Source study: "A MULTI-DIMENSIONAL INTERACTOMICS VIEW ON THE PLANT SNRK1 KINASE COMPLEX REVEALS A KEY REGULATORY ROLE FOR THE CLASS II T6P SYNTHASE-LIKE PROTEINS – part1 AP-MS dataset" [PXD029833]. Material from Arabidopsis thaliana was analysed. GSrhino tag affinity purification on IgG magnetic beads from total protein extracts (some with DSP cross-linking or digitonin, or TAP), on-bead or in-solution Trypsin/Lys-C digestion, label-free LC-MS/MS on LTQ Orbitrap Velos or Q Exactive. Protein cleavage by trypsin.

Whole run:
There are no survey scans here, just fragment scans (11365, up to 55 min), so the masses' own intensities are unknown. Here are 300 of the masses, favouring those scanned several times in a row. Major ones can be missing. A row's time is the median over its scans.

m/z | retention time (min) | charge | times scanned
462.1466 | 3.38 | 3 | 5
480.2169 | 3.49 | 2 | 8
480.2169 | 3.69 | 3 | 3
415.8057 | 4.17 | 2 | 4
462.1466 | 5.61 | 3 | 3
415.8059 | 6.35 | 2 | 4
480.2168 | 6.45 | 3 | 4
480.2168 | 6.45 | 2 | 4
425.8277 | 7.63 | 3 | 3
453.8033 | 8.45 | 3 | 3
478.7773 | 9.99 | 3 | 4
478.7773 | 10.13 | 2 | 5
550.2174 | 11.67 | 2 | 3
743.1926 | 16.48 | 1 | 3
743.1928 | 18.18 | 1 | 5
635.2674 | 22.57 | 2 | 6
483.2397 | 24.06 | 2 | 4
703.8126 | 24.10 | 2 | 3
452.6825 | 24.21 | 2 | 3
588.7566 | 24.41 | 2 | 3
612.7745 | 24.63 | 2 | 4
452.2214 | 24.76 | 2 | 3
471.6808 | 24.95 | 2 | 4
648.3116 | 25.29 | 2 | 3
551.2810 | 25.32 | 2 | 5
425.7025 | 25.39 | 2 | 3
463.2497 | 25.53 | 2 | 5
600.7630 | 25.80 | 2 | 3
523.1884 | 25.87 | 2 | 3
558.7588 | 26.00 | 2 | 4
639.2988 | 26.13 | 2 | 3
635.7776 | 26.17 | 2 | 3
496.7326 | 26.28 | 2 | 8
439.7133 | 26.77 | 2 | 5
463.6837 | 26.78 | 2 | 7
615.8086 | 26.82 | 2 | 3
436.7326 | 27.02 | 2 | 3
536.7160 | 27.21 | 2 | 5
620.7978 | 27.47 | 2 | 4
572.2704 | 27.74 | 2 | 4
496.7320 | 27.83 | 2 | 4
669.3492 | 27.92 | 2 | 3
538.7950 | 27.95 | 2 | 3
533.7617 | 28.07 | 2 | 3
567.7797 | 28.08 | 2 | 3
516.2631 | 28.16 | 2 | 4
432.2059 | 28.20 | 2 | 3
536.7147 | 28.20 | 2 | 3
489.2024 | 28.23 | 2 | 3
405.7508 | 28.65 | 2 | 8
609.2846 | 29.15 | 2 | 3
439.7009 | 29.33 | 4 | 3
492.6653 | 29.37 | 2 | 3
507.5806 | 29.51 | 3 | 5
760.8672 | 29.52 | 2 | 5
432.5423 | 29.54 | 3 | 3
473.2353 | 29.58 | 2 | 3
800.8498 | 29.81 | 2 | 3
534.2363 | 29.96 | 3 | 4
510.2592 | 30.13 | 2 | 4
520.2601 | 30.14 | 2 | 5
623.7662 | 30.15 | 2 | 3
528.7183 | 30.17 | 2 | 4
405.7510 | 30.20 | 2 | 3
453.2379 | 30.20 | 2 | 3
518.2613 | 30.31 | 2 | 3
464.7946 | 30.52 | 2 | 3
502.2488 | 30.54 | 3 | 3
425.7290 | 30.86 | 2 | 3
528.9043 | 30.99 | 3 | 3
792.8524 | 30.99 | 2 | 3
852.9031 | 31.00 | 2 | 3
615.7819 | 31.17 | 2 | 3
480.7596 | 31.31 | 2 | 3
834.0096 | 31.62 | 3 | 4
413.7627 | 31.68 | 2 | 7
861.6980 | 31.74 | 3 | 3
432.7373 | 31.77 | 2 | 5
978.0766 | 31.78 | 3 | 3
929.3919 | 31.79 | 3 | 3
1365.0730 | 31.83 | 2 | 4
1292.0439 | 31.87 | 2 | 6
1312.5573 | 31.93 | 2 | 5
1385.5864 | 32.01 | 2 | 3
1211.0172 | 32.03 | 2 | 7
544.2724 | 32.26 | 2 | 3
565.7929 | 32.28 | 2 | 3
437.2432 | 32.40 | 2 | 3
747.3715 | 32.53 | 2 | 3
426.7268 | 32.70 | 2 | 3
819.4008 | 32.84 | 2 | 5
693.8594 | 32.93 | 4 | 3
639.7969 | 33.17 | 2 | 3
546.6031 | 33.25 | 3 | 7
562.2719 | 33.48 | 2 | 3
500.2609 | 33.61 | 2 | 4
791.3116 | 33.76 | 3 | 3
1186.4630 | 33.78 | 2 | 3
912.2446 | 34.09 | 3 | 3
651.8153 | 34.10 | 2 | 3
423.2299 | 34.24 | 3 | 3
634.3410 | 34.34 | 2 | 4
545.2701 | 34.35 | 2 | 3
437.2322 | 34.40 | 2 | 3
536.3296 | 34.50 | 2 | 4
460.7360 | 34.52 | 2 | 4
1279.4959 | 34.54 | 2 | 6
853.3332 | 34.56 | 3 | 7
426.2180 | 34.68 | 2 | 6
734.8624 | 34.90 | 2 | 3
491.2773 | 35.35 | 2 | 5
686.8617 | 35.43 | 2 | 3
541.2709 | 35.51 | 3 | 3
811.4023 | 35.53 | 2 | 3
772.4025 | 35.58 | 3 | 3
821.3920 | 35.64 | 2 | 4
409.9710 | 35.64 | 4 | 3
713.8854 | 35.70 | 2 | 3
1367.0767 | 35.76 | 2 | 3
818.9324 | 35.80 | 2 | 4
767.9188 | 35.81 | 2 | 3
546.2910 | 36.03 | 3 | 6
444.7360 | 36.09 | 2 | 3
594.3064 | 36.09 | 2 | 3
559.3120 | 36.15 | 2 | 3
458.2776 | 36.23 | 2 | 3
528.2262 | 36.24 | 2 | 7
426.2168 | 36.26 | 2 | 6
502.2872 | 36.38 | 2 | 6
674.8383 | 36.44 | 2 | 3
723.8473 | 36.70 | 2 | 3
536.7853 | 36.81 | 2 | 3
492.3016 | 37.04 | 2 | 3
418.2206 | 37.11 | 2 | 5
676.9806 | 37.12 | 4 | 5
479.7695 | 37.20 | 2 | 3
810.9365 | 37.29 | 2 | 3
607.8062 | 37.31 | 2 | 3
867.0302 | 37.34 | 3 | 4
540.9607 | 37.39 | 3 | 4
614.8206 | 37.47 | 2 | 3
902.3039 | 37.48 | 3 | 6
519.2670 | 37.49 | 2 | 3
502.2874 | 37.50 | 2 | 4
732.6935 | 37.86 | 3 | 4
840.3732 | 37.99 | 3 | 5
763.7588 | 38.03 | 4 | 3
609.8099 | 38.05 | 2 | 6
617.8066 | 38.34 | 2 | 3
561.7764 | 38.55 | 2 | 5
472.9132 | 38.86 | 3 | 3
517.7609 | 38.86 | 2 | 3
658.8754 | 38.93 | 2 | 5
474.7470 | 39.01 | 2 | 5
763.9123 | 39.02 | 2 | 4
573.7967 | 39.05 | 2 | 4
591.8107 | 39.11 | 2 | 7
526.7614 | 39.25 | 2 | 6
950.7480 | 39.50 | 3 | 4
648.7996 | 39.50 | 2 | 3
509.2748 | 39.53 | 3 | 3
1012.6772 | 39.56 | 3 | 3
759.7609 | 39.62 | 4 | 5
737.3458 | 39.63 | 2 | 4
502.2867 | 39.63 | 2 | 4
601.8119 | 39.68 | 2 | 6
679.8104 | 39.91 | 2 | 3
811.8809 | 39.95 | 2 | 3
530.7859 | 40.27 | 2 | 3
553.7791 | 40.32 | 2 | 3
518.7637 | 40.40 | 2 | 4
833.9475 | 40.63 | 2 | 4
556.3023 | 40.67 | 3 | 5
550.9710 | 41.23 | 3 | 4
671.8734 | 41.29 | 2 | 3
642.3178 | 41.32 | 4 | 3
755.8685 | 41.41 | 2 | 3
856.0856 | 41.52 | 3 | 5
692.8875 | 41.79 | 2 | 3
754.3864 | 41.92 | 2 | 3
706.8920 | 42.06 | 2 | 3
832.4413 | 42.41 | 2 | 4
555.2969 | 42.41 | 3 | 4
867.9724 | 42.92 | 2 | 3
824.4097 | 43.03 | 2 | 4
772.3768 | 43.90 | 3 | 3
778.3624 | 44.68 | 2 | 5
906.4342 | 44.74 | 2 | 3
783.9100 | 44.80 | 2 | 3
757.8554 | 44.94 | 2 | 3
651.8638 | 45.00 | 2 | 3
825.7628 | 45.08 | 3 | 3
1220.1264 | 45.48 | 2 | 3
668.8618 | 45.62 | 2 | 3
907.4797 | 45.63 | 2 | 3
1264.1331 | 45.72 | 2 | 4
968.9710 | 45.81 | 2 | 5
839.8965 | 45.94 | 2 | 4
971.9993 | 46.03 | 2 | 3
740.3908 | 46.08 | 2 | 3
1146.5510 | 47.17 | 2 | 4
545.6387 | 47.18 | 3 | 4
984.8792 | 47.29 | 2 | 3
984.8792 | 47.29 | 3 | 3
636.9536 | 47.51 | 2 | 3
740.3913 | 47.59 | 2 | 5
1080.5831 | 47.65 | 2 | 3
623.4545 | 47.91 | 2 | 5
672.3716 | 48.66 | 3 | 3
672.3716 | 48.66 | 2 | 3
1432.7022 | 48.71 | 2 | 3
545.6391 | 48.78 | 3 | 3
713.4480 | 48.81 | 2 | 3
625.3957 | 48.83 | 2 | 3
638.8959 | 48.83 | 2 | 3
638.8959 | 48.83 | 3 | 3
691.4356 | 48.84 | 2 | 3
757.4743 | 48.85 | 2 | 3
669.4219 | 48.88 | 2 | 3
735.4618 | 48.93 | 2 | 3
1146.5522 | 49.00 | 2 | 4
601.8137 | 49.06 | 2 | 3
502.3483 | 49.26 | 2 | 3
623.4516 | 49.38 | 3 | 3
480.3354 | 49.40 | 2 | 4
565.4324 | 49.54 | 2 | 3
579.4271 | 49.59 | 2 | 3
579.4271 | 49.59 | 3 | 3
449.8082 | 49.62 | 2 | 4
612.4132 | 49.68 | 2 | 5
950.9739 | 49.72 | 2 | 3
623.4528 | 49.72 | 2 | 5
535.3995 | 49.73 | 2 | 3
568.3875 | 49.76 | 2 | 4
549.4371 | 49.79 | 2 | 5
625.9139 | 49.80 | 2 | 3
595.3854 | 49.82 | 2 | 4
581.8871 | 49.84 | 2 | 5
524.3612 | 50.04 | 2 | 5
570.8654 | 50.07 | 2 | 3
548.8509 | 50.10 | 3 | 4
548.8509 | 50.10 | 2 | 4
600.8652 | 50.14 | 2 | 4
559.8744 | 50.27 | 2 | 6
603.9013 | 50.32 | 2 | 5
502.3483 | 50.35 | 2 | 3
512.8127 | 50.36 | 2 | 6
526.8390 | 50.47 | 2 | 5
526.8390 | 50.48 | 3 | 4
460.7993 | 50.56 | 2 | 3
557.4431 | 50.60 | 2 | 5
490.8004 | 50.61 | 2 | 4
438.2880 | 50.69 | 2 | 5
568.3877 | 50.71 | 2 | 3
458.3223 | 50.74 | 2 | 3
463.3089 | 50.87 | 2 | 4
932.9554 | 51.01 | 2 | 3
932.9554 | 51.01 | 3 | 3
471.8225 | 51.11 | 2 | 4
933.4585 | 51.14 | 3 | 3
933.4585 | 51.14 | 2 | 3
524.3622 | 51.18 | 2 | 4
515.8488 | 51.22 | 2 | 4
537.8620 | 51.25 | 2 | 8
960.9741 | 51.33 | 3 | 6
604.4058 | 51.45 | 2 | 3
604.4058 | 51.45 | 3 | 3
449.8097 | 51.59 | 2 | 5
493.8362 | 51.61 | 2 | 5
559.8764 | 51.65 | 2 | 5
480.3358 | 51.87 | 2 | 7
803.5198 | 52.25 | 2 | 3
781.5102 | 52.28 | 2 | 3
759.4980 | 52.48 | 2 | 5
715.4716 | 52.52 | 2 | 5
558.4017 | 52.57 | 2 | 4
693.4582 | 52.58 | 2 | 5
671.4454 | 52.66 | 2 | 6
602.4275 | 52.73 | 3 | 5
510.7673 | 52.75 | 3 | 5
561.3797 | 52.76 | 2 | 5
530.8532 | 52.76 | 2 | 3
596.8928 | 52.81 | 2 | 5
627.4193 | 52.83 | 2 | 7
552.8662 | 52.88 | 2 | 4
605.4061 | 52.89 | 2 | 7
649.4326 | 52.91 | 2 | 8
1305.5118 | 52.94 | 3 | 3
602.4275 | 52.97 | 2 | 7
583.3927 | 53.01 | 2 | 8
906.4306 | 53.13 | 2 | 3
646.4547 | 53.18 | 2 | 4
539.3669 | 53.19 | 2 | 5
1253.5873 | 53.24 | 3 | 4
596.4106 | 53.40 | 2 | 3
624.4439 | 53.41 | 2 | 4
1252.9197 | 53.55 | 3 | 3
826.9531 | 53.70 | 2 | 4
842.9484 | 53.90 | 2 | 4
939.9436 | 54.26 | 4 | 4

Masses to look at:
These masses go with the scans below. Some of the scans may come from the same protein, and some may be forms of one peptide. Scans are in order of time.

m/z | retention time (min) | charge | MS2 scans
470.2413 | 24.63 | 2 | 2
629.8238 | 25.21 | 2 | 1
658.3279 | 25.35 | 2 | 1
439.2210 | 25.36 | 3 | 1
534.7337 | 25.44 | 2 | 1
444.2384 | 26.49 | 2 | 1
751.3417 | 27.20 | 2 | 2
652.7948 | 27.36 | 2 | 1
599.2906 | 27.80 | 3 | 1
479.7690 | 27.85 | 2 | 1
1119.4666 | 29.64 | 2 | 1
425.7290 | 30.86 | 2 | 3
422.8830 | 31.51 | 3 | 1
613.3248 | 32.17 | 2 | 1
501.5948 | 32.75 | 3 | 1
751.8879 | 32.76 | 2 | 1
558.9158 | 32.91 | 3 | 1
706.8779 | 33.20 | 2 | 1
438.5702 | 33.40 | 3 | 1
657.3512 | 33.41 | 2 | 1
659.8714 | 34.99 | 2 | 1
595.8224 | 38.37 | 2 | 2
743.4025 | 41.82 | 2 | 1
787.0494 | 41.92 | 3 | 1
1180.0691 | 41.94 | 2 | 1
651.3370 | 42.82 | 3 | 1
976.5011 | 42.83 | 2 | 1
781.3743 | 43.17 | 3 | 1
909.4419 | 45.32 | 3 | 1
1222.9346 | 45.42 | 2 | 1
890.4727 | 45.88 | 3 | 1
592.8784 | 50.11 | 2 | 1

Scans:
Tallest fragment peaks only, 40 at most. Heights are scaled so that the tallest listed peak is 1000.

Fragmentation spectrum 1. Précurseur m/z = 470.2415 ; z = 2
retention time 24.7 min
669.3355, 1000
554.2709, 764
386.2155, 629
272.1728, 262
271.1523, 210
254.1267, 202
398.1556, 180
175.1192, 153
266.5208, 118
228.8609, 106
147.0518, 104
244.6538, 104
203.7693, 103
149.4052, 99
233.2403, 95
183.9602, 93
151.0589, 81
Interpreted peaks: y6 (669.3355) | b5 (554.2709) | y3 (386.2155) | y2 (272.1728) | b2 (271.1523) | b2-NH3 (254.1267) | y1 (175.1192)
Matches:
1. NRPADNPR 98%
Source protein: Flowering time control protein FY (FY, Q6NLV4)

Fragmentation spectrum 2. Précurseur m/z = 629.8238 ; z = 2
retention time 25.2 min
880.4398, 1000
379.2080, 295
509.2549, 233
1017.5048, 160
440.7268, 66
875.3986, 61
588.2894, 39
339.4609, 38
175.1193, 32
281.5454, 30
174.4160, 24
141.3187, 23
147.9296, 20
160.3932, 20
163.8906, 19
Interpreted peaks: y7 (880.4398) | b3 (379.2080) | y8++ (509.2549) | y8 (1017.5048) | y7++ (440.7268) | y1 (175.1193)
Matches:
1. LQHPQQQHSR 90%
Source protein: Cyclin-dependent kinase C-2 (CDKC-2, Q8W4P1)

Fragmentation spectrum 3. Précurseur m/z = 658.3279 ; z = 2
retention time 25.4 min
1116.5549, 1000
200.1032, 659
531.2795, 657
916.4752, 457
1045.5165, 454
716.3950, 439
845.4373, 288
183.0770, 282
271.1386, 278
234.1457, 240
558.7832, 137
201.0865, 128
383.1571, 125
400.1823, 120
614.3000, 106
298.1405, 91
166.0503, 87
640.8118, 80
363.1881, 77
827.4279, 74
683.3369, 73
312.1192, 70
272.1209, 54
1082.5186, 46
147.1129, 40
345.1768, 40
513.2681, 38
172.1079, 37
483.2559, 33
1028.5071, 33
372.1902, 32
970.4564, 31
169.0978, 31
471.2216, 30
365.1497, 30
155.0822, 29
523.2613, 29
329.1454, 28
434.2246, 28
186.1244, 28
Interpreted peaks: y11 (1116.5549) | b2 (200.1032) | y5 (531.2795) | y9 (916.4752) | y10 (1045.5165) | y7 (716.3950) | y8 (845.4373) | b2-NH3 (183.0770) | b3 (271.1386) | y2 (234.1457) | y11++ (558.7832) | int AE (201.0865) | b4-NH3 (383.1571) | b4 (400.1823) | y12-NH3++ (614.3000) | int PAE (298.1405) | y3 (363.1881) | y8-H2O (827.4279) | b11 (1082.5186) | y1 (147.1129) | y3-H2O (345.1768) | y5-H2O (513.2681) | a2 (172.1079) | a4 (372.1902) | int PA (169.0978) | b5 (471.2216) | y10++ (523.2613) | int QAE (329.1454) | y4 (434.2246) | int GK (186.1244)
Matches:
1. AQAEAEGKPAESK 99%
Source protein: Large ribosomal subunit protein eL8y (RPL7AB, Q9LZH9)

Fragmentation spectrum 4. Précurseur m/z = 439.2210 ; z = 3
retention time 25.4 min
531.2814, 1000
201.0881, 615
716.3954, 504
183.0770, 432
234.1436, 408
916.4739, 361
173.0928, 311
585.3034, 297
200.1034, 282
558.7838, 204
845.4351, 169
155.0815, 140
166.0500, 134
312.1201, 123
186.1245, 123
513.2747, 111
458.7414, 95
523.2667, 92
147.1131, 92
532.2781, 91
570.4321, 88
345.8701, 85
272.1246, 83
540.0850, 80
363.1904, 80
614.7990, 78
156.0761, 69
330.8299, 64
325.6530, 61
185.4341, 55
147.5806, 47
Same neutral mass as scan 3, in a different charge state and at about the same time. The peaks in common include scan 3's y2, y3, y5, y7, y8, y9, y10++ and y11++.
Interpreted peaks: y5 (531.2814) | int AE (201.0881) | y7 (716.3954) | b2-NH3 (183.0770) | y2 (234.1436) | y9 (916.4739) | y3-H2O++ (173.0928) | b2 (200.1034) | y11++ (558.7838) | y8 (845.4351) | int GK (186.1245) | y5-H2O (513.2747) | y9++ (458.7414) | y10++ (523.2667) | y1 (147.1131) | int AEA (272.1246) | y3 (363.1904)
Matches:
1. AQAEAEGKPAESK 99%
Source protein: Large ribosomal subunit protein eL8y (RPL7AB, Q9LZH9)

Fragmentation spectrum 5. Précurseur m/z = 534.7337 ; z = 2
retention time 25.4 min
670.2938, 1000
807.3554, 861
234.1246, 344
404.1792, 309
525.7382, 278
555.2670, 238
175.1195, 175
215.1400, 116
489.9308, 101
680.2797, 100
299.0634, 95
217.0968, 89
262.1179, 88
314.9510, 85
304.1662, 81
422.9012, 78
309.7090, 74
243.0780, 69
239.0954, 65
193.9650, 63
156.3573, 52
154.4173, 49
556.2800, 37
Interpreted peaks: y5 (670.2938) | y6 (807.3554) | a2 (234.1246) | y6++ (404.1792) | precursor-H2O++ (525.7382) | y4 (555.2670) | y1 (175.1195) | b2 (262.1179) | y2 (304.1662)
Matches:
1. NFHDNHER 99%
Source protein: Protein HUA2-LIKE 2 (HULK2, F4IN78)

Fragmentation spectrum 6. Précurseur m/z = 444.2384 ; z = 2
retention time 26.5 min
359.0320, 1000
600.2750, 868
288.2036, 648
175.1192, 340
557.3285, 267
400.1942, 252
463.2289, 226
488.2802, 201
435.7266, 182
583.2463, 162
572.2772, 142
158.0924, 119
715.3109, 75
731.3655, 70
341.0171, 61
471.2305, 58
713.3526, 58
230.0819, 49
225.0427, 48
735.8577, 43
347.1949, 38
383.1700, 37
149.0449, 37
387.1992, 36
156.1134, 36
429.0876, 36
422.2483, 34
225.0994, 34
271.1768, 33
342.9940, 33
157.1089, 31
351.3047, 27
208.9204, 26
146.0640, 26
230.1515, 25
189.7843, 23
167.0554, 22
Interpreted peaks: b5 (600.2750) | y2 (288.2036) | y1 (175.1192) | b3 (400.1942) | y4 (488.2802) | precursor-NH3++ (435.7266) | b5-NH3 (583.2463) | a5 (572.2772) | y1-NH3 (158.0924) | y6 (731.3655) | b4 (471.2305) | b6 (713.3526) | b3-NH3 (383.1700) | y2-NH3 (271.1768) | y1-H2O (157.1089)
Matches:
1. RQDAEIR 99%
Source protein: Protein FLX-like 3 (FLXL3, Q9C717)

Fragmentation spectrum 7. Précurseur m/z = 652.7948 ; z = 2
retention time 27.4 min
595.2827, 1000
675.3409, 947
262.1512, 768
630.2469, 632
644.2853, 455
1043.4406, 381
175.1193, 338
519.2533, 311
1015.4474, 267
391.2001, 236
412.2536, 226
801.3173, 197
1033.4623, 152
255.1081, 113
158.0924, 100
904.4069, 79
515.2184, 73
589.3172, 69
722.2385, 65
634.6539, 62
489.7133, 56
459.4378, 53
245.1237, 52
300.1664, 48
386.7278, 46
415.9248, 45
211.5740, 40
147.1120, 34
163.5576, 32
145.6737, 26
Interpreted peaks: y10++ (595.2827) | y6 (675.3409) | y2 (262.1512) | b5 (630.2469) | precursor-NH3++ (644.2853) | b9 (1043.4406) | y1 (175.1193) | y9-H2O (1015.4474) | y3 (391.2001) | b7 (801.3173) | y9 (1033.4623) | b2-NH3 (255.1081) | y1-NH3 (158.0924) | y8 (904.4069) | b4 (515.2184) | y2-NH3 (245.1237)
Matches:
1. DRENDGNLESR 99%
Source protein: Glycine-rich RNA-binding protein RZ1B (RZ1B, O22703)

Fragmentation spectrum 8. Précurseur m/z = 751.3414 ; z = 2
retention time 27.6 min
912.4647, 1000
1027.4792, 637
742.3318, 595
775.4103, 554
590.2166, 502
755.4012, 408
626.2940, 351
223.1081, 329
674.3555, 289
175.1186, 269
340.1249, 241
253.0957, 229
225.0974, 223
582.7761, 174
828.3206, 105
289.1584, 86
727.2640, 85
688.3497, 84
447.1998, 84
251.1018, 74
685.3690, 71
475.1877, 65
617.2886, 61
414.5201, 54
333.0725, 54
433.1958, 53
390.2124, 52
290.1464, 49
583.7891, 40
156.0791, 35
Interpreted peaks: y8 (912.4647) | y9 (1027.4792) | precursor-H2O++ (742.3318) | y7 (775.4103) | b5 (590.2166) | y11++ (626.2940) | a2 (223.1081) | y6 (674.3555) | y1 (175.1186) | int SHD (340.1249) | int SH (225.0974) | y10++ (582.7761) | b7 (828.3206) | y2 (289.1584) | a4 (447.1998) | b2 (251.1018) | b4 (475.1877) | y11-H2O++ (617.2886) | y3 (390.2124)
Matches:
1. SYSHDHTGNLTNR 99%
Source protein: Cyclin-dependent kinase C-2 (CDKC-2, Q8W4P1) (or a close relative)

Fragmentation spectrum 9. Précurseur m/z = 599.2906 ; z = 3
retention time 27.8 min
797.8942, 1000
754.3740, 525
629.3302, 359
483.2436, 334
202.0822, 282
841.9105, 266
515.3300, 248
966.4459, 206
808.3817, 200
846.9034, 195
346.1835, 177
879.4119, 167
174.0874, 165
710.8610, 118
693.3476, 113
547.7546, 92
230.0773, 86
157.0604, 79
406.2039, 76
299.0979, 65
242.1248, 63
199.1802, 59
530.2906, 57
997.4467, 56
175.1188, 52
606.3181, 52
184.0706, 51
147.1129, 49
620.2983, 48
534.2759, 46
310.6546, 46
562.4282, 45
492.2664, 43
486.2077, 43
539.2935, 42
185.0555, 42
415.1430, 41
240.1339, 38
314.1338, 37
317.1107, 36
Interpreted peaks: -
Matches: no peptide assigned
Some peaks fit a peptide that may have been co-isolated: NDSADSSIGSSR, 2+, precursor 598.26. Ions: y1 (175.1188) | b2 (230.0773) | b3 (317.1107) | y4 (406.2039) | y6 (606.3181) | y7 (693.3476) | y8 (808.3817) | y9 (879.4119) | y10 (966.4459)

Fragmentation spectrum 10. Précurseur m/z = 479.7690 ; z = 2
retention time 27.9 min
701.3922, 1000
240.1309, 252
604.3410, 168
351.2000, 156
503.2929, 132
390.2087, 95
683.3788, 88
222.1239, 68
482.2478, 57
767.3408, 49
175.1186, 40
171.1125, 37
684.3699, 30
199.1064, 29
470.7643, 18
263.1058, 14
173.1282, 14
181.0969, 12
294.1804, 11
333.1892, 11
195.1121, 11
Interpreted peaks: y7 (701.3922) | b2-H2O (240.1309) | y6 (604.3410) | y7++ (351.2000) | y5 (503.2929) | y4 (390.2087) | y1 (175.1186) | int LG (171.1125) | y7-NH3 (684.3699) | int PT (199.1064) | precursor-H2O++ (470.7643) | int PT-H2O (181.0969) | y3 (333.1892)
Matches:
1. EKPTLGGTR 99%
Source protein: W2 domain-containing protein (C24_LOCUS5413, A0A5S9WSD8)

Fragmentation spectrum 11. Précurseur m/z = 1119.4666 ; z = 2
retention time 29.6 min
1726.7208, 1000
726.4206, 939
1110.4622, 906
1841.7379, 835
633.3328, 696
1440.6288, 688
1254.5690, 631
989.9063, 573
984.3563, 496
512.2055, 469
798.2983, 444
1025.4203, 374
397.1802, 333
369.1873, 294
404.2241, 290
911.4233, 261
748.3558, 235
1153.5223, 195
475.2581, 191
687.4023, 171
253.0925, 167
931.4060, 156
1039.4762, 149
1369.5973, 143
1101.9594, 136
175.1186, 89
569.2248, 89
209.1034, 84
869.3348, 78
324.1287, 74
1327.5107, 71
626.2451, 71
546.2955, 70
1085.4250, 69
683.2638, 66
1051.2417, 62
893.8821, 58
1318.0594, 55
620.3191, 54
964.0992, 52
Interpreted peaks: y18 (1726.7208) | precursor-H2O++ (1110.4622) | y19 (1841.7379) | y7 (633.3328) | y14 (1440.6288) | y12 (1254.5690) | y20++ (989.9063) | b11 (984.3563) | b5 (512.2055) | b9 (798.2983) | y21++ (1025.4203) | b4 (397.1802) | a4 (369.1873) | y4 (404.2241) | y9 (911.4233) | y8 (748.3558) | y11 (1153.5223) | y5 (475.2581) | int HD (253.0925) | y10 (1039.4762) | y13 (1369.5973) | y1 (175.1186) | b6 (569.2248) | int AH (209.1034) | b10 (869.3348) | int AHD (324.1287) | b14 (1327.5107) | b7 (626.2451) | y6 (546.2955) | b12 (1085.4250) | b8 (683.2638)
Matches:
1. STAHDGGGDADTNQYDSAAGATR 99%
Source protein: Transcription factor bHLH129 (BHLH129, Q9ZW81)

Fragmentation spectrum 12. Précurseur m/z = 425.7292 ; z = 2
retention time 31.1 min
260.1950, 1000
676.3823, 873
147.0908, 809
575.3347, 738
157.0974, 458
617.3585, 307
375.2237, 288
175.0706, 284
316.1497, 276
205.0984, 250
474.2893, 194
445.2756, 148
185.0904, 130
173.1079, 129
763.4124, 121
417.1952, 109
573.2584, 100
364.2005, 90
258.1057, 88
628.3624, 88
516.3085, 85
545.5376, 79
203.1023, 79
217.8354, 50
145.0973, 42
Interpreted peaks: y2 (260.1950) | y6 (676.3823) | y5 (575.3347) | b2 (175.0706) | int DLS (316.1497) | y7 (763.4124) | int STDL (417.1952) | b3-H2O (258.1057)
Matches:
1. SSTDLSLK 80%
Source protein: F7G19.8 (F7G19.8, O04025), if the peptide is right

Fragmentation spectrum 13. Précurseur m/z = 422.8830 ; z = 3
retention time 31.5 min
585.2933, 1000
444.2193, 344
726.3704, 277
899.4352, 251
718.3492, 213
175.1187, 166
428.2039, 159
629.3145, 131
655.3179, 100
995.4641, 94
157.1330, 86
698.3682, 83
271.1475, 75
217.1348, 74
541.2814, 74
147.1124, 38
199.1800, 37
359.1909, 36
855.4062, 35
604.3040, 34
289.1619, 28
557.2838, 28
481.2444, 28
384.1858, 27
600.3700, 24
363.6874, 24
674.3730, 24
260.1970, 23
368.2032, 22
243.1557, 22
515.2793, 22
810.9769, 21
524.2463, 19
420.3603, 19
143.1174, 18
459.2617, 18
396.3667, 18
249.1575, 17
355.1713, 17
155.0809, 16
Interpreted peaks: y12++ (585.2933) | y4 (444.2193) | b8 (726.3704) | y9 (899.4352) | y1 (175.1187) | y7 (655.3179) | a8 (698.3682) | b8++ (363.6874) | b4 (368.2032) | y5-NH3 (524.2463) | b8-NH3++ (355.1713) | b2 (155.0809)
Matches:
1. PGGRPFGGPPGDR 99%
Source protein: Small ribosomal subunit protein eS10z (RPS10A, Q9SW09) (or a close relative)

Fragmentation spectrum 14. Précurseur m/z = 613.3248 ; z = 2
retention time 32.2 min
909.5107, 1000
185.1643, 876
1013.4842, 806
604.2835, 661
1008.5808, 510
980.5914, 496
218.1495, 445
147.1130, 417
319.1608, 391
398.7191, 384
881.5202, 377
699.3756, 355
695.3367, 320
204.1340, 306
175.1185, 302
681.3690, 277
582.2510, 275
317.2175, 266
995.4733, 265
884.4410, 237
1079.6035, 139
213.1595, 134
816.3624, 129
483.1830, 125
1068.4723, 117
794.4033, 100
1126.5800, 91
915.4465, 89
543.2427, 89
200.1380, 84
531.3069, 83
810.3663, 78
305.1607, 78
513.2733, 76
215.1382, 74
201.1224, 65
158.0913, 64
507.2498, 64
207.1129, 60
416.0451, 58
Interpreted peaks: a2 (185.1643) | y9 (1013.4842) | y1 (147.1130) | y3 (319.1608) | b6 (695.3367) | y2 (204.1340) | y9-H2O (995.4733) | y8 (884.4410) | b2 (213.1595) | int EDTH (483.1830) | b7 (794.4033) | y10 (1126.5800) | y5 (531.3069) | y9++ (507.2498)
Matches:
1. VIEDTHVIN[+0.9840]GK 98%
Source protein: RRM domain-containing protein (AXX17_At3g13400, A0A178VK17)

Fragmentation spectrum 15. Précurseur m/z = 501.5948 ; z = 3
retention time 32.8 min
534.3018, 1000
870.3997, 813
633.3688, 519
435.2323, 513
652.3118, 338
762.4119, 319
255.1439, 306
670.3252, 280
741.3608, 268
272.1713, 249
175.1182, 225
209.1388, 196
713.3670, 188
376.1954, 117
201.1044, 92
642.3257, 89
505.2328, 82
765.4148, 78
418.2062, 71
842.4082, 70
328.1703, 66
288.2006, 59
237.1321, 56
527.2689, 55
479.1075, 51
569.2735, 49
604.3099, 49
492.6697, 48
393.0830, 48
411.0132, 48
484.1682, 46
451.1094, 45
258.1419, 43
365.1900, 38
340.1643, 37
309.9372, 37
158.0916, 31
Interpreted peaks: y4 (534.3018) | b9 (870.3997) | y5 (633.3688) | y3 (435.2323) | b7-H2O (652.3118) | y6 (762.4119) | y2-NH3 (255.1439) | b7 (670.3252) | b8 (741.3608) | y2 (272.1713) | y1 (175.1182) | a8 (713.3670) | a7 (642.3257) | y3-NH3 (418.2062) | a9 (842.4082) | b3 (328.1703) | b6 (569.2735) | y1-NH3 (158.0916)
Matches:
1. NGRPSGTAEVVYPR 99%
Source protein: THO complex subunit 4D (ALY4, Q6NQ72)

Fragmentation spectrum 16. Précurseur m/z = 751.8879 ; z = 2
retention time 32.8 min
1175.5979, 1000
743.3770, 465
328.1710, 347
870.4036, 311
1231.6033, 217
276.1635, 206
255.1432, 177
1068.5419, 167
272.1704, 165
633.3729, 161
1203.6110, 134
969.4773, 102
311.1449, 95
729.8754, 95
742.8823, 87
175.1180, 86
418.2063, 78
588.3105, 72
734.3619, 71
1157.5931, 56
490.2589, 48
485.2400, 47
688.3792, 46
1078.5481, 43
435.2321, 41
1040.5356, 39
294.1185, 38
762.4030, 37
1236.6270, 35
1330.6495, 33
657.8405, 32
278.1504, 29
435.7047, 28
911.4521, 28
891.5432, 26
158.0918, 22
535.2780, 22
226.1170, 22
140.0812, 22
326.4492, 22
The same neutral mass as scan 15, in a different charge state and at about the same time. Recurring here: scan 15's b3, b9, y1, y2, y3, y5 and y6.
Interpreted peaks: y11 (1175.5979) | precursor-NH3++ (743.3770) | b3 (328.1710) | b9 (870.4036) | b12 (1231.6033) | y2-NH3 (255.1432) | b11 (1068.5419) | y2 (272.1704) | y5 (633.3729) | a12 (1203.6110) | b10 (969.4773) | b3-NH3 (311.1449) | precursor-H2O++ (742.8823) | y1 (175.1180) | y3-NH3 (418.2063) | y11++ (588.3105) | y11-H2O (1157.5931) | b10++ (485.2400) | y10 (1078.5481) | y3 (435.2321) | y6 (762.4030) | y12-NH3++ (657.8405) | b9++ (435.7047) | y1-NH3 (158.0918)
Matches:
1. NGRPSGTAEVVYPR 99%
Source protein: THO complex subunit 4D (ALY4, Q6NQ72)

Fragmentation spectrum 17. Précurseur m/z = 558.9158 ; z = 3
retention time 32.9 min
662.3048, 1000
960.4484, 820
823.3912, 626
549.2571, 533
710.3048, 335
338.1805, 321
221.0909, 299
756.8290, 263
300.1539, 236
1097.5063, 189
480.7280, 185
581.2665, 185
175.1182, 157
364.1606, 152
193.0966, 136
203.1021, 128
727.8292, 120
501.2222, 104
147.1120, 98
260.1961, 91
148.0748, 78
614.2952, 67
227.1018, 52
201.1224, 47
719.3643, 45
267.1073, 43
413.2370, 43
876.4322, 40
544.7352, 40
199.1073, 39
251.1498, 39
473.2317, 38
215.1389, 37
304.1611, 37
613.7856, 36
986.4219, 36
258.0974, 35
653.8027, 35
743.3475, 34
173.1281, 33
Interpreted peaks: y10++ (662.3048) | y7 (960.4484) | y6 (823.3912) | y8++ (549.2571) | y5 (710.3048) | y2 (338.1805) | b2 (221.0909) | y8 (1097.5063) | y7++ (480.7280) | y4 (581.2665) | y1 (175.1182) | int PEH (364.1606) | a2 (193.0966) | y11++ (727.8292) | int PE (227.1018) | int EH (267.1073) | int PE-CO (199.1073) | int HL (251.1498) | int PEHHLE (743.3475)
Matches:
1. YGMPEHHLENEYR 99%
Source protein: Glycine-rich RNA-binding protein RZ1B (RZ1B, O22703)

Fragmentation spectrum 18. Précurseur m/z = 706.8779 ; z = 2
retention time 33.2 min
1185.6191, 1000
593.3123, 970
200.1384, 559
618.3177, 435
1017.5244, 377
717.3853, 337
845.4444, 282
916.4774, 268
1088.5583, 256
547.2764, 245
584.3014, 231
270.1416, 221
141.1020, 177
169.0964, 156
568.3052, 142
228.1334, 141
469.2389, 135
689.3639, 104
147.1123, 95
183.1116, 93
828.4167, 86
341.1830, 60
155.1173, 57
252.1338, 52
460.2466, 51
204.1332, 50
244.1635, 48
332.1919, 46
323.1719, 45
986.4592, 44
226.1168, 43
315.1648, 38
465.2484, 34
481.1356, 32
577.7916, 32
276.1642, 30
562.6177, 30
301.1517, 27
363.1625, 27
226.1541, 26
Interpreted peaks: y12 (1185.6191) | y12++ (593.3123) | a2 (200.1384) | y6 (618.3177) | y10 (1017.5244) | y7 (717.3853) | y8 (845.4444) | y9 (916.4774) | y11 (1088.5583) | y5 (547.2764) | y12-H2O++ (584.3014) | int PAT (270.1416) | int PA-CO (141.1020) | int PA (169.0964) | b6 (568.3052) | b2 (228.1334) | int PATAQ (469.2389) | y1 (147.1123) | y8-NH3 (828.4167) | int PATA (341.1830) | int PAT-H2O (252.1338) | y4 (460.2466) | y2 (204.1332) | y3 (332.1919) | y3-NH3 (315.1648) | int TAQ (301.1517)
Matches:
1. NLPATAQVASQQGK 99%
Source protein: External alternative NAD(P)H-ubiquinone oxidoreductase B4, mitochondrial (NDB4, Q9SKT7)

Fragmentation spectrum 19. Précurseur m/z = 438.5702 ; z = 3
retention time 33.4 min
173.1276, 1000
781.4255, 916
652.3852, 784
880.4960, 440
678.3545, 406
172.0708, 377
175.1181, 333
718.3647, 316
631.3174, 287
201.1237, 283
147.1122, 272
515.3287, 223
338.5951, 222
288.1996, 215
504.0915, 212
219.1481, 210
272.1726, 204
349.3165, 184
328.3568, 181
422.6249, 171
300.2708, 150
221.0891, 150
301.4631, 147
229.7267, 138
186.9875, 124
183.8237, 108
Interpreted peaks: y6 (781.4255) | y5 (652.3852) | y7 (880.4960) | y1 (175.1181) | y4 (515.3287) | y2 (288.1996) | b2 (221.0891)
Matches:
1. YGNVVEHQVIR 99%
Source protein: RRM domain-containing protein (AXX17_At3g13400, A0A178VK17)

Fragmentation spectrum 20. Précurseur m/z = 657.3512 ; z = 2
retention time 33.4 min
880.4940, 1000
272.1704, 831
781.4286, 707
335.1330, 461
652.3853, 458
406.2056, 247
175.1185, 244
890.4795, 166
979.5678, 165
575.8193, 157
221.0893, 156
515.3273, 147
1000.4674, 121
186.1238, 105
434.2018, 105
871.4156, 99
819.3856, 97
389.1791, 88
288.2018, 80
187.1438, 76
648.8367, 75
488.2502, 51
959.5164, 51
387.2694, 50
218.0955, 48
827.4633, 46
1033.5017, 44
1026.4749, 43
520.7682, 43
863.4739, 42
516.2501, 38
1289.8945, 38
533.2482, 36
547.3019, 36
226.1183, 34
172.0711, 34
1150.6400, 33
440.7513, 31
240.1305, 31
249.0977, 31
The same neutral mass as scan 19, at another charge and at about the same time. Recurring here: that scan's b2, y1, y2, y4, y5, y6 and y7.
Interpreted peaks: y7 (880.4940) | y6 (781.4286) | b3 (335.1330) | y5 (652.3853) | a4 (406.2056) | y1 (175.1185) | y8 (979.5678) | y10++ (575.8193) | b2 (221.0893) | y4 (515.3273) | b4 (434.2018) | y2 (288.2018) | precursor-NH3++ (648.8367) | y3 (387.2694) | y7-NH3 (863.4739) | y9++ (547.3019) | int GN (172.0711) | y7++ (440.7513)
Matches:
1. YGNVVEHQVIR 99%
Source protein: RRM domain-containing protein (AXX17_At3g13400, A0A178VK17)

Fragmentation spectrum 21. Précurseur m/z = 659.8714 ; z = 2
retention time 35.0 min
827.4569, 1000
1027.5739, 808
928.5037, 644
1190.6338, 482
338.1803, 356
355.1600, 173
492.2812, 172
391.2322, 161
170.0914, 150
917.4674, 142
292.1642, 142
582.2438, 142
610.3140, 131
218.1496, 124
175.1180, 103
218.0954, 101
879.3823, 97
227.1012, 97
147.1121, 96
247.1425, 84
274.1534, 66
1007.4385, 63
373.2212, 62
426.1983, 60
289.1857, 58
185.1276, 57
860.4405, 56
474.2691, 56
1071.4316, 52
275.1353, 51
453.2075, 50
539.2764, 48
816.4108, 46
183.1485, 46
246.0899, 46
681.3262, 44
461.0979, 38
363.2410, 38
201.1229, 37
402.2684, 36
Interpreted peaks: y8 (827.4569) | y10 (1027.5739) | y9 (928.5037) | y11 (1190.6338) | int PEQ (355.1600) | b4 (492.2812) | b3 (391.2322) | b8 (917.4674) | b2 (292.1642) | int PEQALA (610.3140) | y2 (218.1496) | int PE (227.1012) | y1 (147.1121) | b2-H2O (274.1534) | b3-H2O (373.2212) | int PEQA (426.1983) | y3 (289.1857) | int AL (185.1276) | b4-H2O (474.2691) | b2-NH3 (275.1353) | int PEQAL (539.2764) | a3 (363.2410) | y2-NH3 (201.1229) | y4 (402.2684)
Matches:
1. KYVTPEQALAAK 99%
Source protein: AT-hook motif nuclear-localized protein 14 (AHL14, A1L4X7)

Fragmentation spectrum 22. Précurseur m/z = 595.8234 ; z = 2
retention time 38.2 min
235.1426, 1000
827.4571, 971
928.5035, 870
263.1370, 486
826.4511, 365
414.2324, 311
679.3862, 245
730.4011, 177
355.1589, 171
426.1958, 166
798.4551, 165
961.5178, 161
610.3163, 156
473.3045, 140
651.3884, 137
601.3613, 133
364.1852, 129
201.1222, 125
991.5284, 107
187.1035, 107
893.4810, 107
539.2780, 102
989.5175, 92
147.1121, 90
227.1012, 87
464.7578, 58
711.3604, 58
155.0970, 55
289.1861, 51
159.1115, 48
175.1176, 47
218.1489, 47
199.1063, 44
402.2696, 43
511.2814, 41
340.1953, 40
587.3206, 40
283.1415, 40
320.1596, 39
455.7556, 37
Relative to scan 21, the neutral mass is about 128.10 Da lighter. Recurring here: scan 21's y1, y2, y3, y4, y8 and y9. Moved by the same mass: scan 21's b3 to 263.1370 (b2 here), b4 to 364.1852 (b3 here).
Interpreted peaks: a2 (235.1426) | y8 (827.4571) | y9 (928.5035) | b2 (263.1370) | y8++ (414.2324) | y7 (730.4011) | int PEQ (355.1589) | int PEQA (426.1958) | int PEQALA (610.3163) | y5 (473.3045) | y6 (601.3613) | b3 (364.1852) | y2-NH3 (201.1222) | int PEQAL (539.2780) | y1 (147.1121) | int PE (227.1012) | y9++ (464.7578) | y3 (289.1861) | y2 (218.1489) | int TP (199.1063) | y4 (402.2696) | y9-H2O++ (455.7556)
Matches:
1. YVTPEQALAAK 99%
Source protein: AT-hook motif nuclear-localized protein 14 (AHL14, A1L4X7)

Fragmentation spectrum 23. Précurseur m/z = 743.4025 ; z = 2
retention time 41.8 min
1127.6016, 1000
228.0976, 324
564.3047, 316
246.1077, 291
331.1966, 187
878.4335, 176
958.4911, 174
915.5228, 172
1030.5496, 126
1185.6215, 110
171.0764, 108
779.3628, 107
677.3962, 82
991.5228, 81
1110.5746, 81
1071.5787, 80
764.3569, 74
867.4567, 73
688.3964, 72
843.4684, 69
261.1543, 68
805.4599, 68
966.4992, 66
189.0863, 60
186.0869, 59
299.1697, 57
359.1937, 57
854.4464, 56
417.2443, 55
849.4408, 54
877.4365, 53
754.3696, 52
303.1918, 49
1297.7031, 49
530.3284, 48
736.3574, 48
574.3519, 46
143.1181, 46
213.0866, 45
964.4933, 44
Interpreted peaks: y11 (1127.6016) | b3-H2O (228.0976) | y11++ (564.3047) | b3 (246.1077) | a4 (331.1966) | y9 (915.5228) | y10 (1030.5496) | b2-H2O (171.0764) | y11-NH3 (1110.5746) | y6 (688.3964) | y2 (261.1543) | b2 (189.0863) | b4 (359.1937) | y13 (1297.7031) | y5 (574.3519) | int PD (213.0866)
Matches:
1. TSGLPDGGINSLINK 99%
Source protein: Probable pre-mRNA-splicing factor ATP-dependent RNA helicase DEAH2 (At3g62310, Q9LZQ9)

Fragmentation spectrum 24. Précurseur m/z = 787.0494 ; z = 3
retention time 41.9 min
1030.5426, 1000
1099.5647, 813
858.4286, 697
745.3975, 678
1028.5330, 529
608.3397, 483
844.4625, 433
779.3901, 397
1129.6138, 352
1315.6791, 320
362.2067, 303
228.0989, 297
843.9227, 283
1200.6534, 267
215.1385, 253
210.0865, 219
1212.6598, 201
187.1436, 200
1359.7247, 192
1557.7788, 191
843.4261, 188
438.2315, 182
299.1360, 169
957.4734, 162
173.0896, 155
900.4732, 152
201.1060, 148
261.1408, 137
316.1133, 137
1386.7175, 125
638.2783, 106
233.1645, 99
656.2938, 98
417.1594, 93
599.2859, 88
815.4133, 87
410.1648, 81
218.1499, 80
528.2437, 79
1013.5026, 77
Interpreted peaks: y9 (1030.5426) | y7 (745.3975) | y6 (608.3397) | y8 (844.4625) | y15++ (779.3901) | y10 (1129.6138) | y12 (1315.6791) | b3-H2O (228.0989) | y17++ isotope (843.9227) | y11 (1200.6534) | y15 (1557.7788) | y17++ (843.4261) | y4 (438.2315) | b4-H2O (299.1360) | y19++ (957.4734) | int AED (316.1133) | y13 (1386.7175) | b7-H2O (656.2938) | int TAED (417.1594) | y2 (218.1499)
Matches:
1. GSTAEDLGAGNADAVWVHGLGYAK 99%
Source protein: hypothetical protein (At3g52220, A0A384L4L6)
Likely interfering peptide: TIFIAGLPDDVKER, 2+, precursor 787.44. Ions: b2 (215.1385) | b3 (362.2067) | y7 (858.4286) | y9 (1028.5330) | y11 (1212.6598) | y12 (1359.7247)

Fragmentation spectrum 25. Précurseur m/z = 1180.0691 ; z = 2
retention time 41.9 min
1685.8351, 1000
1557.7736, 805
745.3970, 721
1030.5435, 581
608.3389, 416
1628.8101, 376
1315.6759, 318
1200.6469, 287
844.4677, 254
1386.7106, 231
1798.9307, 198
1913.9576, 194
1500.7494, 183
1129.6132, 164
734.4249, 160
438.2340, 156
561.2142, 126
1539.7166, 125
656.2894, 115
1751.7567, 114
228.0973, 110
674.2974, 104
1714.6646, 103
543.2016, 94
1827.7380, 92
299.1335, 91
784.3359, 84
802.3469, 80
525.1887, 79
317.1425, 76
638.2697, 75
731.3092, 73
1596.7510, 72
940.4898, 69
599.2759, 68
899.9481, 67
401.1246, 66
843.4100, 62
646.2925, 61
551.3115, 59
Same neutral mass as scan 24, in a different charge state and at about the same time. Recurring here: scan 24's y7, y8, y9, y10, y11, y12, y13 and y15.
Interpreted peaks: y17 (1685.8351) | y15 (1557.7736) | y7 (745.3970) | y9 (1030.5435) | y6 (608.3389) | y16 (1628.8101) | y12 (1315.6759) | y11 (1200.6469) | y8 (844.4677) | y13 (1386.7106) | y18 (1798.9307) | y19 (1913.9576) | y14 (1500.7494) | y10 (1129.6132) | y4 (438.2340) | b6 (561.2142) | b7-H2O (656.2894) | b3-H2O (228.0973) | b7 (674.2974) | b6-H2O (543.2016) | b4-H2O (299.1335) | b9-H2O (784.3359) | b9 (802.3469) | b4 (317.1425) | y5 (551.3115)
Matches:
1. GSTAEDLGAGNADAVWVHGLGYAK 99%
Source protein: hypothetical protein (At3g52220, A0A384L4L6)

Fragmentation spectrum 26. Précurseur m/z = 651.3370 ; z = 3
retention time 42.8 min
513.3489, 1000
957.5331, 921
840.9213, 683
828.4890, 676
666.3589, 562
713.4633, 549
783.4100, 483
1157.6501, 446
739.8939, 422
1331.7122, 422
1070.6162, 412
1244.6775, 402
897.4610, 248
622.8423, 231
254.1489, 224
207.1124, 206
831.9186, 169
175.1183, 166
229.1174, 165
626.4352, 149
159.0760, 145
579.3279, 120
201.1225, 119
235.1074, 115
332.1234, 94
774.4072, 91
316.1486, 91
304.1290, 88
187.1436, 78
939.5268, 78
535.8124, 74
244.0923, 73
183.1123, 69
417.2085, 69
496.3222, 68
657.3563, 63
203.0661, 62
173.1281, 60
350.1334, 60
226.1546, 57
Interpreted peaks: y4 (513.3489) | y8 (957.5331) | y15++ (840.9213) | y7 (828.4890) | y12++ (666.3589) | y6 (713.4633) | y14++ (783.4100) | y10 (1157.6501) | y13++ (739.8939) | y12 (1331.7122) | y9 (1070.6162) | y11 (1244.6775) | y16++ (897.4610) | y11++ (622.8423) | b3-H2O (254.1489) | int SF-CO (207.1124) | y15-H2O++ (831.9186) | y1 (175.1183) | int LD (229.1174) | y5 (626.4352) | b2 (159.0760) | y10++ (579.3279) | int SL (201.1225) | int SF (235.1074) | int DSF-H2O (332.1234) | y14-H2O++ (774.4072) | int LDS (316.1486) | y8-H2O (939.5268) | y9++ (535.8124) | int SL-H2O (183.1123) | y4-NH3 (496.3222) | y12-H2O++ (657.3563) | int DS (203.0661) | int SL-CO (173.1281) | int DSF (350.1334)
Matches:
1. GTLDSFSSSLEDSLPIKR 99%
Source protein: Protein OXIDATIVE STRESS 3 LIKE 6 (O3L6, Q945P6)

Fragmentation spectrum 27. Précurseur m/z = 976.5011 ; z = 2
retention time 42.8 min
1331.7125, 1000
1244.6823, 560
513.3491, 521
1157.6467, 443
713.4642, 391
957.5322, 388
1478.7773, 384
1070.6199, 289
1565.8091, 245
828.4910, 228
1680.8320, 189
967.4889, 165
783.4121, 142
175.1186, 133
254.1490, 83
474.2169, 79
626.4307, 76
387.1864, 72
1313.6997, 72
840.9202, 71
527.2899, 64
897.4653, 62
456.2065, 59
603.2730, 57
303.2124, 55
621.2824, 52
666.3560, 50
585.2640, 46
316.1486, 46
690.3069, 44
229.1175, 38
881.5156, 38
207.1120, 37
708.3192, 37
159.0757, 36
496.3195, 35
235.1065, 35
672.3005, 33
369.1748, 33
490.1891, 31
The same neutral mass as scan 26, in a different charge state and at about the same time. The peaks in common include that scan's y9, y10, y11, y12, y12++, y14++, y15++ and y16++.
Interpreted peaks: y12 (1331.7125) | y11 (1244.6823) | y4 (513.3491) | y10 (1157.6467) | y6 (713.4642) | y8 (957.5322) | y13 (1478.7773) | y9 (1070.6199) | y14 (1565.8091) | y7 (828.4910) | y15 (1680.8320) | precursor-H2O++ (967.4889) | y14++ (783.4121) | y1 (175.1186) | b3-H2O (254.1490) | b5 (474.2169) | y5 (626.4307) | b4 (387.1864) | y12-H2O (1313.6997) | y15++ (840.9202) | y16++ (897.4653) | b5-H2O (456.2065) | b6-H2O (603.2730) | y2 (303.2124) | b6 (621.2824) | y12++ (666.3560) | int LDS (316.1486) | b7-H2O (690.3069) | int LD (229.1175) | int SF-CO (207.1120) | b7 (708.3192) | b2 (159.0757) | y4-NH3 (496.3195) | int SF (235.1065) | b4-H2O (369.1748)
Matches:
1. GTLDSFSSSLEDSLPIKR 99%
Source protein: Protein OXIDATIVE STRESS 3 LIKE 6 (O3L6, Q945P6)

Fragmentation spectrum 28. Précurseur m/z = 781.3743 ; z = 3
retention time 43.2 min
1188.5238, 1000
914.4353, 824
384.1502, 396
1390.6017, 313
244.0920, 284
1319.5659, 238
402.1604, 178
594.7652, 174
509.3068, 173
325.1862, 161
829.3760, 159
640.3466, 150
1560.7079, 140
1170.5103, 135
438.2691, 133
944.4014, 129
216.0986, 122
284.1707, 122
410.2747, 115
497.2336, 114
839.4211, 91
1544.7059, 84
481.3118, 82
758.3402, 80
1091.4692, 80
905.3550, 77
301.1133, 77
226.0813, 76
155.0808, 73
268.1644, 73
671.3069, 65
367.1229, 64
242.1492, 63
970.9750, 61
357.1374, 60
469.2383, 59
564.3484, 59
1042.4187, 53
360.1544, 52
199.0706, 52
Interpreted peaks: y11 (1188.5238) | y18++ (914.4353) | b4-H2O (384.1502) | y13 (1390.6017) | b2 (244.0920) | y12 (1319.5659) | b4 (402.1604) | y11++ (594.7652) | int PGIGIA (509.3068) | int PGIG (325.1862) | y8 (829.3760) | y15 (1560.7079) | y11-H2O (1170.5103) | int PGIGI (438.2691) | y9 (944.4014) | a2 (216.0986) | y2 (284.1707) | b5-H2O (497.2336) | b9 (839.4211) | y7 (758.3402) | y10 (1091.4692) | b3 (301.1133) | b2-H2O (226.0813) | int PG (155.0808) | int IPG (268.1644) | y6 (671.3069) | int GIA (242.1492) | y19++ (970.9750) | int PFD (360.1544)
Matches:
1. NEGTIPGIGIAMPFDASSQGDHK 99%
Source protein: Flowering time control protein FY (FY, Q6NLV4)

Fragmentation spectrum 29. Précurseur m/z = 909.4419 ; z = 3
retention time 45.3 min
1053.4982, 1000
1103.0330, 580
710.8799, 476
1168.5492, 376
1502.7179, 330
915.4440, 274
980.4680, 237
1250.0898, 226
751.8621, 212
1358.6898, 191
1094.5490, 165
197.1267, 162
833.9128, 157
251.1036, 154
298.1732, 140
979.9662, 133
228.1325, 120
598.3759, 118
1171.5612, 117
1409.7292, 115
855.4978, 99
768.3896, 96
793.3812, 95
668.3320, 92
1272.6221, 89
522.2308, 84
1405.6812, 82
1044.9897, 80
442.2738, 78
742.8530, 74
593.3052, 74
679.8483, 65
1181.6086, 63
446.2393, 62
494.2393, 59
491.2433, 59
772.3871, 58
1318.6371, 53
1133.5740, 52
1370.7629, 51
Interpreted peaks: y18++ (1053.4982) | y19++ (1103.0330) | y13++ (710.8799) | y20++ (1168.5492) | y16++ (915.4440) | y17++ isotope (980.4680) | y21++ (1250.0898) | y15++ (833.9128) | y17++ (979.9662) | b3 (228.1325) | y5 (598.3759) | y14++ (768.3896) | b5 (522.2308) | y18-NH3++ (1044.9897) | y4 (442.2738) | a5 (494.2393)
Matches:
1. GGIYMVFEYMDHDLTGLADRPGLR 90%
Source protein: Cyclin-dependent kinase C-2 (CDKC-2, Q8W4P1) (or a close relative)

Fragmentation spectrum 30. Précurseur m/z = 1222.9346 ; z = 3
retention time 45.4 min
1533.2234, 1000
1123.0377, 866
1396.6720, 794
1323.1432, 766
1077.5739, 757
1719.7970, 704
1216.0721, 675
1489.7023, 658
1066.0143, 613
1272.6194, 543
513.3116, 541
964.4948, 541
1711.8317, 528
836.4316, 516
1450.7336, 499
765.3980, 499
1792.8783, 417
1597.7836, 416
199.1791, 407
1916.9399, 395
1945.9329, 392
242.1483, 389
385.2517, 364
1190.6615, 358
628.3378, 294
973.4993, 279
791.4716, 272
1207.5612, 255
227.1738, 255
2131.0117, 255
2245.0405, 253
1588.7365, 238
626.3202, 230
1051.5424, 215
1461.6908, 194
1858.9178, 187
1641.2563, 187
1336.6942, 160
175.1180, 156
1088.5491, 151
Interpreted peaks: y26++ (1533.2234) | y19++ (1123.0377) | y23++ (1396.6720) | y22++ (1323.1432) | y9 (1077.5739) | y30++ (1719.7970) | y20++ (1216.0721) | y25++ (1489.7023) | y18++ (1066.0143) | y21++ (1272.6194) | y4 (513.3116) | y8 (964.4948) | y14 (1711.8317) | y7 (836.4316) | y12 (1450.7336) | y6 (765.3980) | y13 (1597.7836) | a2 (199.1791) | y16 (1945.9329) | int LQ (242.1483) | y3 (385.2517) | y10 (1190.6615) | y5 (628.3378) | y20-NH3++ (1207.5612) | b2 (227.1738) | y18 (2131.0117) | y19 (2245.0405) | y27-NH3++ (1588.7365) | y15 (1858.9178) | y1 (175.1180)
Matches:
1. LITGSQSGEFTLWNGQSFNFEMILQAHDQPIR picked at isotope +2 95%
Source protein: Flowering time control protein FY (FY, Q6NLV4)

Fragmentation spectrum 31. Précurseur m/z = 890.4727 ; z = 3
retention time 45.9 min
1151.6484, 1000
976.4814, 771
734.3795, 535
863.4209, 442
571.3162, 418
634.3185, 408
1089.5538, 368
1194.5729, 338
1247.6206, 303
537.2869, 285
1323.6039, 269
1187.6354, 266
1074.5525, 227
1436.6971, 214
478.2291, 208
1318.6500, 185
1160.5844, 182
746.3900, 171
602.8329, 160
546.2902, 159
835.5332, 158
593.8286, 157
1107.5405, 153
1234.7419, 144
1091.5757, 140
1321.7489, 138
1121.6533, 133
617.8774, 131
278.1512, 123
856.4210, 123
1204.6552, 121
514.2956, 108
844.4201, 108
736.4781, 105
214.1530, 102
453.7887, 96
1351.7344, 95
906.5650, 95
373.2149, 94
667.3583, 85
Interpreted peaks: y6 (634.3185) | y10 (1089.5538) | y12 (1247.6206) | b10-H2O++ (537.2869) | b11-NH3 (1187.6354) | b10-NH3 (1074.5525) | y4 (478.2291) | y13 (1318.6500) | y11 (1160.5844) | b7-H2O (746.3900) | b11++ (602.8329) | b10++ (546.2902) | b11-H2O++ (593.8286) | b10 (1091.5757) | y2 (278.1512) | b11 (1204.6552) | y8-NH3 (844.4201) | a2 (214.1530) | b12 (1351.7344) | b12-H2O++ (667.3583)
Matches:
1. QLVTQGHVLDLFASALDQVGVAEMK 90%
Source protein: Protein transport protein SEC23 E (SEC23E, Q9LUG1)

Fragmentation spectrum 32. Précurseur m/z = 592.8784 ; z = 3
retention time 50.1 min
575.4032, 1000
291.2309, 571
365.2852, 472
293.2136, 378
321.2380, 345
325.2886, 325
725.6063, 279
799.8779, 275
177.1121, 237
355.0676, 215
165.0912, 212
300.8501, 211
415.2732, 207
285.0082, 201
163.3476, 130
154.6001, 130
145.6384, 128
Interpreted peaks: -
Matches: unassigned

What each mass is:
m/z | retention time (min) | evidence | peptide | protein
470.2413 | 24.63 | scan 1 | NRPADNPR | FY
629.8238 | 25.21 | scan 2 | LQHPQQQHSR | CDKC-2
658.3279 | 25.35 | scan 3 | AQAEAEGKPAESK | RPL7AB
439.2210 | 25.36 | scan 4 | AQAEAEGKPAESK | RPL7AB
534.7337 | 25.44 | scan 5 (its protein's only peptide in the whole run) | NFHDNHER | HULK2 (rests on one peptide)
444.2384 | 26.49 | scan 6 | RQDAEIR | FLXL3
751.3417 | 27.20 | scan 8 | SYSHDHTGNLTNR | CDKC-2 (or a close relative)
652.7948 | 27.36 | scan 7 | DRENDGNLESR | RZ1B
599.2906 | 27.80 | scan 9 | no label | -
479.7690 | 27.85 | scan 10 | EKPTLGGTR | W2 domain-containing protein (A0A5S9WSD8)
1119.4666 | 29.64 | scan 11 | STAHDGGGDADTNQYDSAAGATR | BHLH129
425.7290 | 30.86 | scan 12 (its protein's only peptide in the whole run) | SSTDLSLK (uncertain) | F7G19.8, if the peptide is right (rests on one peptide)
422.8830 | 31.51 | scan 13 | PGGRPFGGPPGDR | RPS10A (or a close relative)
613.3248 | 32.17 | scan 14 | VIEDTHVIN[+0.9840]GK | RRM domain-containing protein (A0A178VK17)
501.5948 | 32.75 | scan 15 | NGRPSGTAEVVYPR | ALY4
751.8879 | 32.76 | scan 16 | NGRPSGTAEVVYPR | ALY4
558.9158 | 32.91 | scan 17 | YGMPEHHLENEYR | RZ1B
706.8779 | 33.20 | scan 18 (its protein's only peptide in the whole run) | NLPATAQVASQQGK | NDB4 (rests on one peptide)
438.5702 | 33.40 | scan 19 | YGNVVEHQVIR | RRM domain-containing protein (A0A178VK17)
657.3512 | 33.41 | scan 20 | YGNVVEHQVIR | RRM domain-containing protein (A0A178VK17)
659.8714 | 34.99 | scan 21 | KYVTPEQALAAK | AHL14
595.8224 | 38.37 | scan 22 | YVTPEQALAAK | AHL14
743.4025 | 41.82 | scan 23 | TSGLPDGGINSLINK | At3g62310
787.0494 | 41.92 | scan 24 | GSTAEDLGAGNADAVWVHGLGYAK | hypothetical protein (A0A384L4L6)
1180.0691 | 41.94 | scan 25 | GSTAEDLGAGNADAVWVHGLGYAK | hypothetical protein (A0A384L4L6)
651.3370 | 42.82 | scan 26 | GTLDSFSSSLEDSLPIKR | O3L6
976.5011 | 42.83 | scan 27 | GTLDSFSSSLEDSLPIKR | O3L6
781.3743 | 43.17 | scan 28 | NEGTIPGIGIAMPFDASSQGDHK | FY
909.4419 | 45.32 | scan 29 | GGIYMVFEYMDHDLTGLADRPGLR | CDKC-2 (or a close relative)
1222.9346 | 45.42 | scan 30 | LITGSQSGEFTLWNGQSFNFEMILQAHDQPIR picked at isotope +2 | FY
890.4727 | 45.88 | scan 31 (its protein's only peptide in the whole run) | QLVTQGHVLDLFASALDQVGVAEMK | SEC23E (rests on one peptide)
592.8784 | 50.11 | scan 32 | no label | -

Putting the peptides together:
- Scans 1, 28 and 30: 3 peptides of Flowering time control protein FY (FY, Q6NLV4). These scans cover residues 138-169, 407-414 and 454-476 of its 647 residues.
- Scans 2, 8 and 29: 3 peptides of Cyclin-dependent kinase C-2 (CDKC-2, Q8W4P1). These scans cover residues 112-135, 188-200 and 367-376 of its 513 residues. 2 of the peptides could also come from a close relative.
- Scans 7 and 17: 2 peptides of Glycine-rich RNA-binding protein RZ1B (RZ1B, O22703). These scans cover residues 3-13 and 225-237 of its 292 residues.
- Scans 14, 19 and 20: 2 peptides of RRM domain-containing protein (AXX17_At3g13400, A0A178VK17). These scans cover residues 76-86 and 132-142 of its 404 residues.
- Scans 21 and 22: 2 peptides of AT-hook motif nuclear-localized protein 14 (AHL14, A1L4X7). These scans cover residues 113-124 of its 411 residues.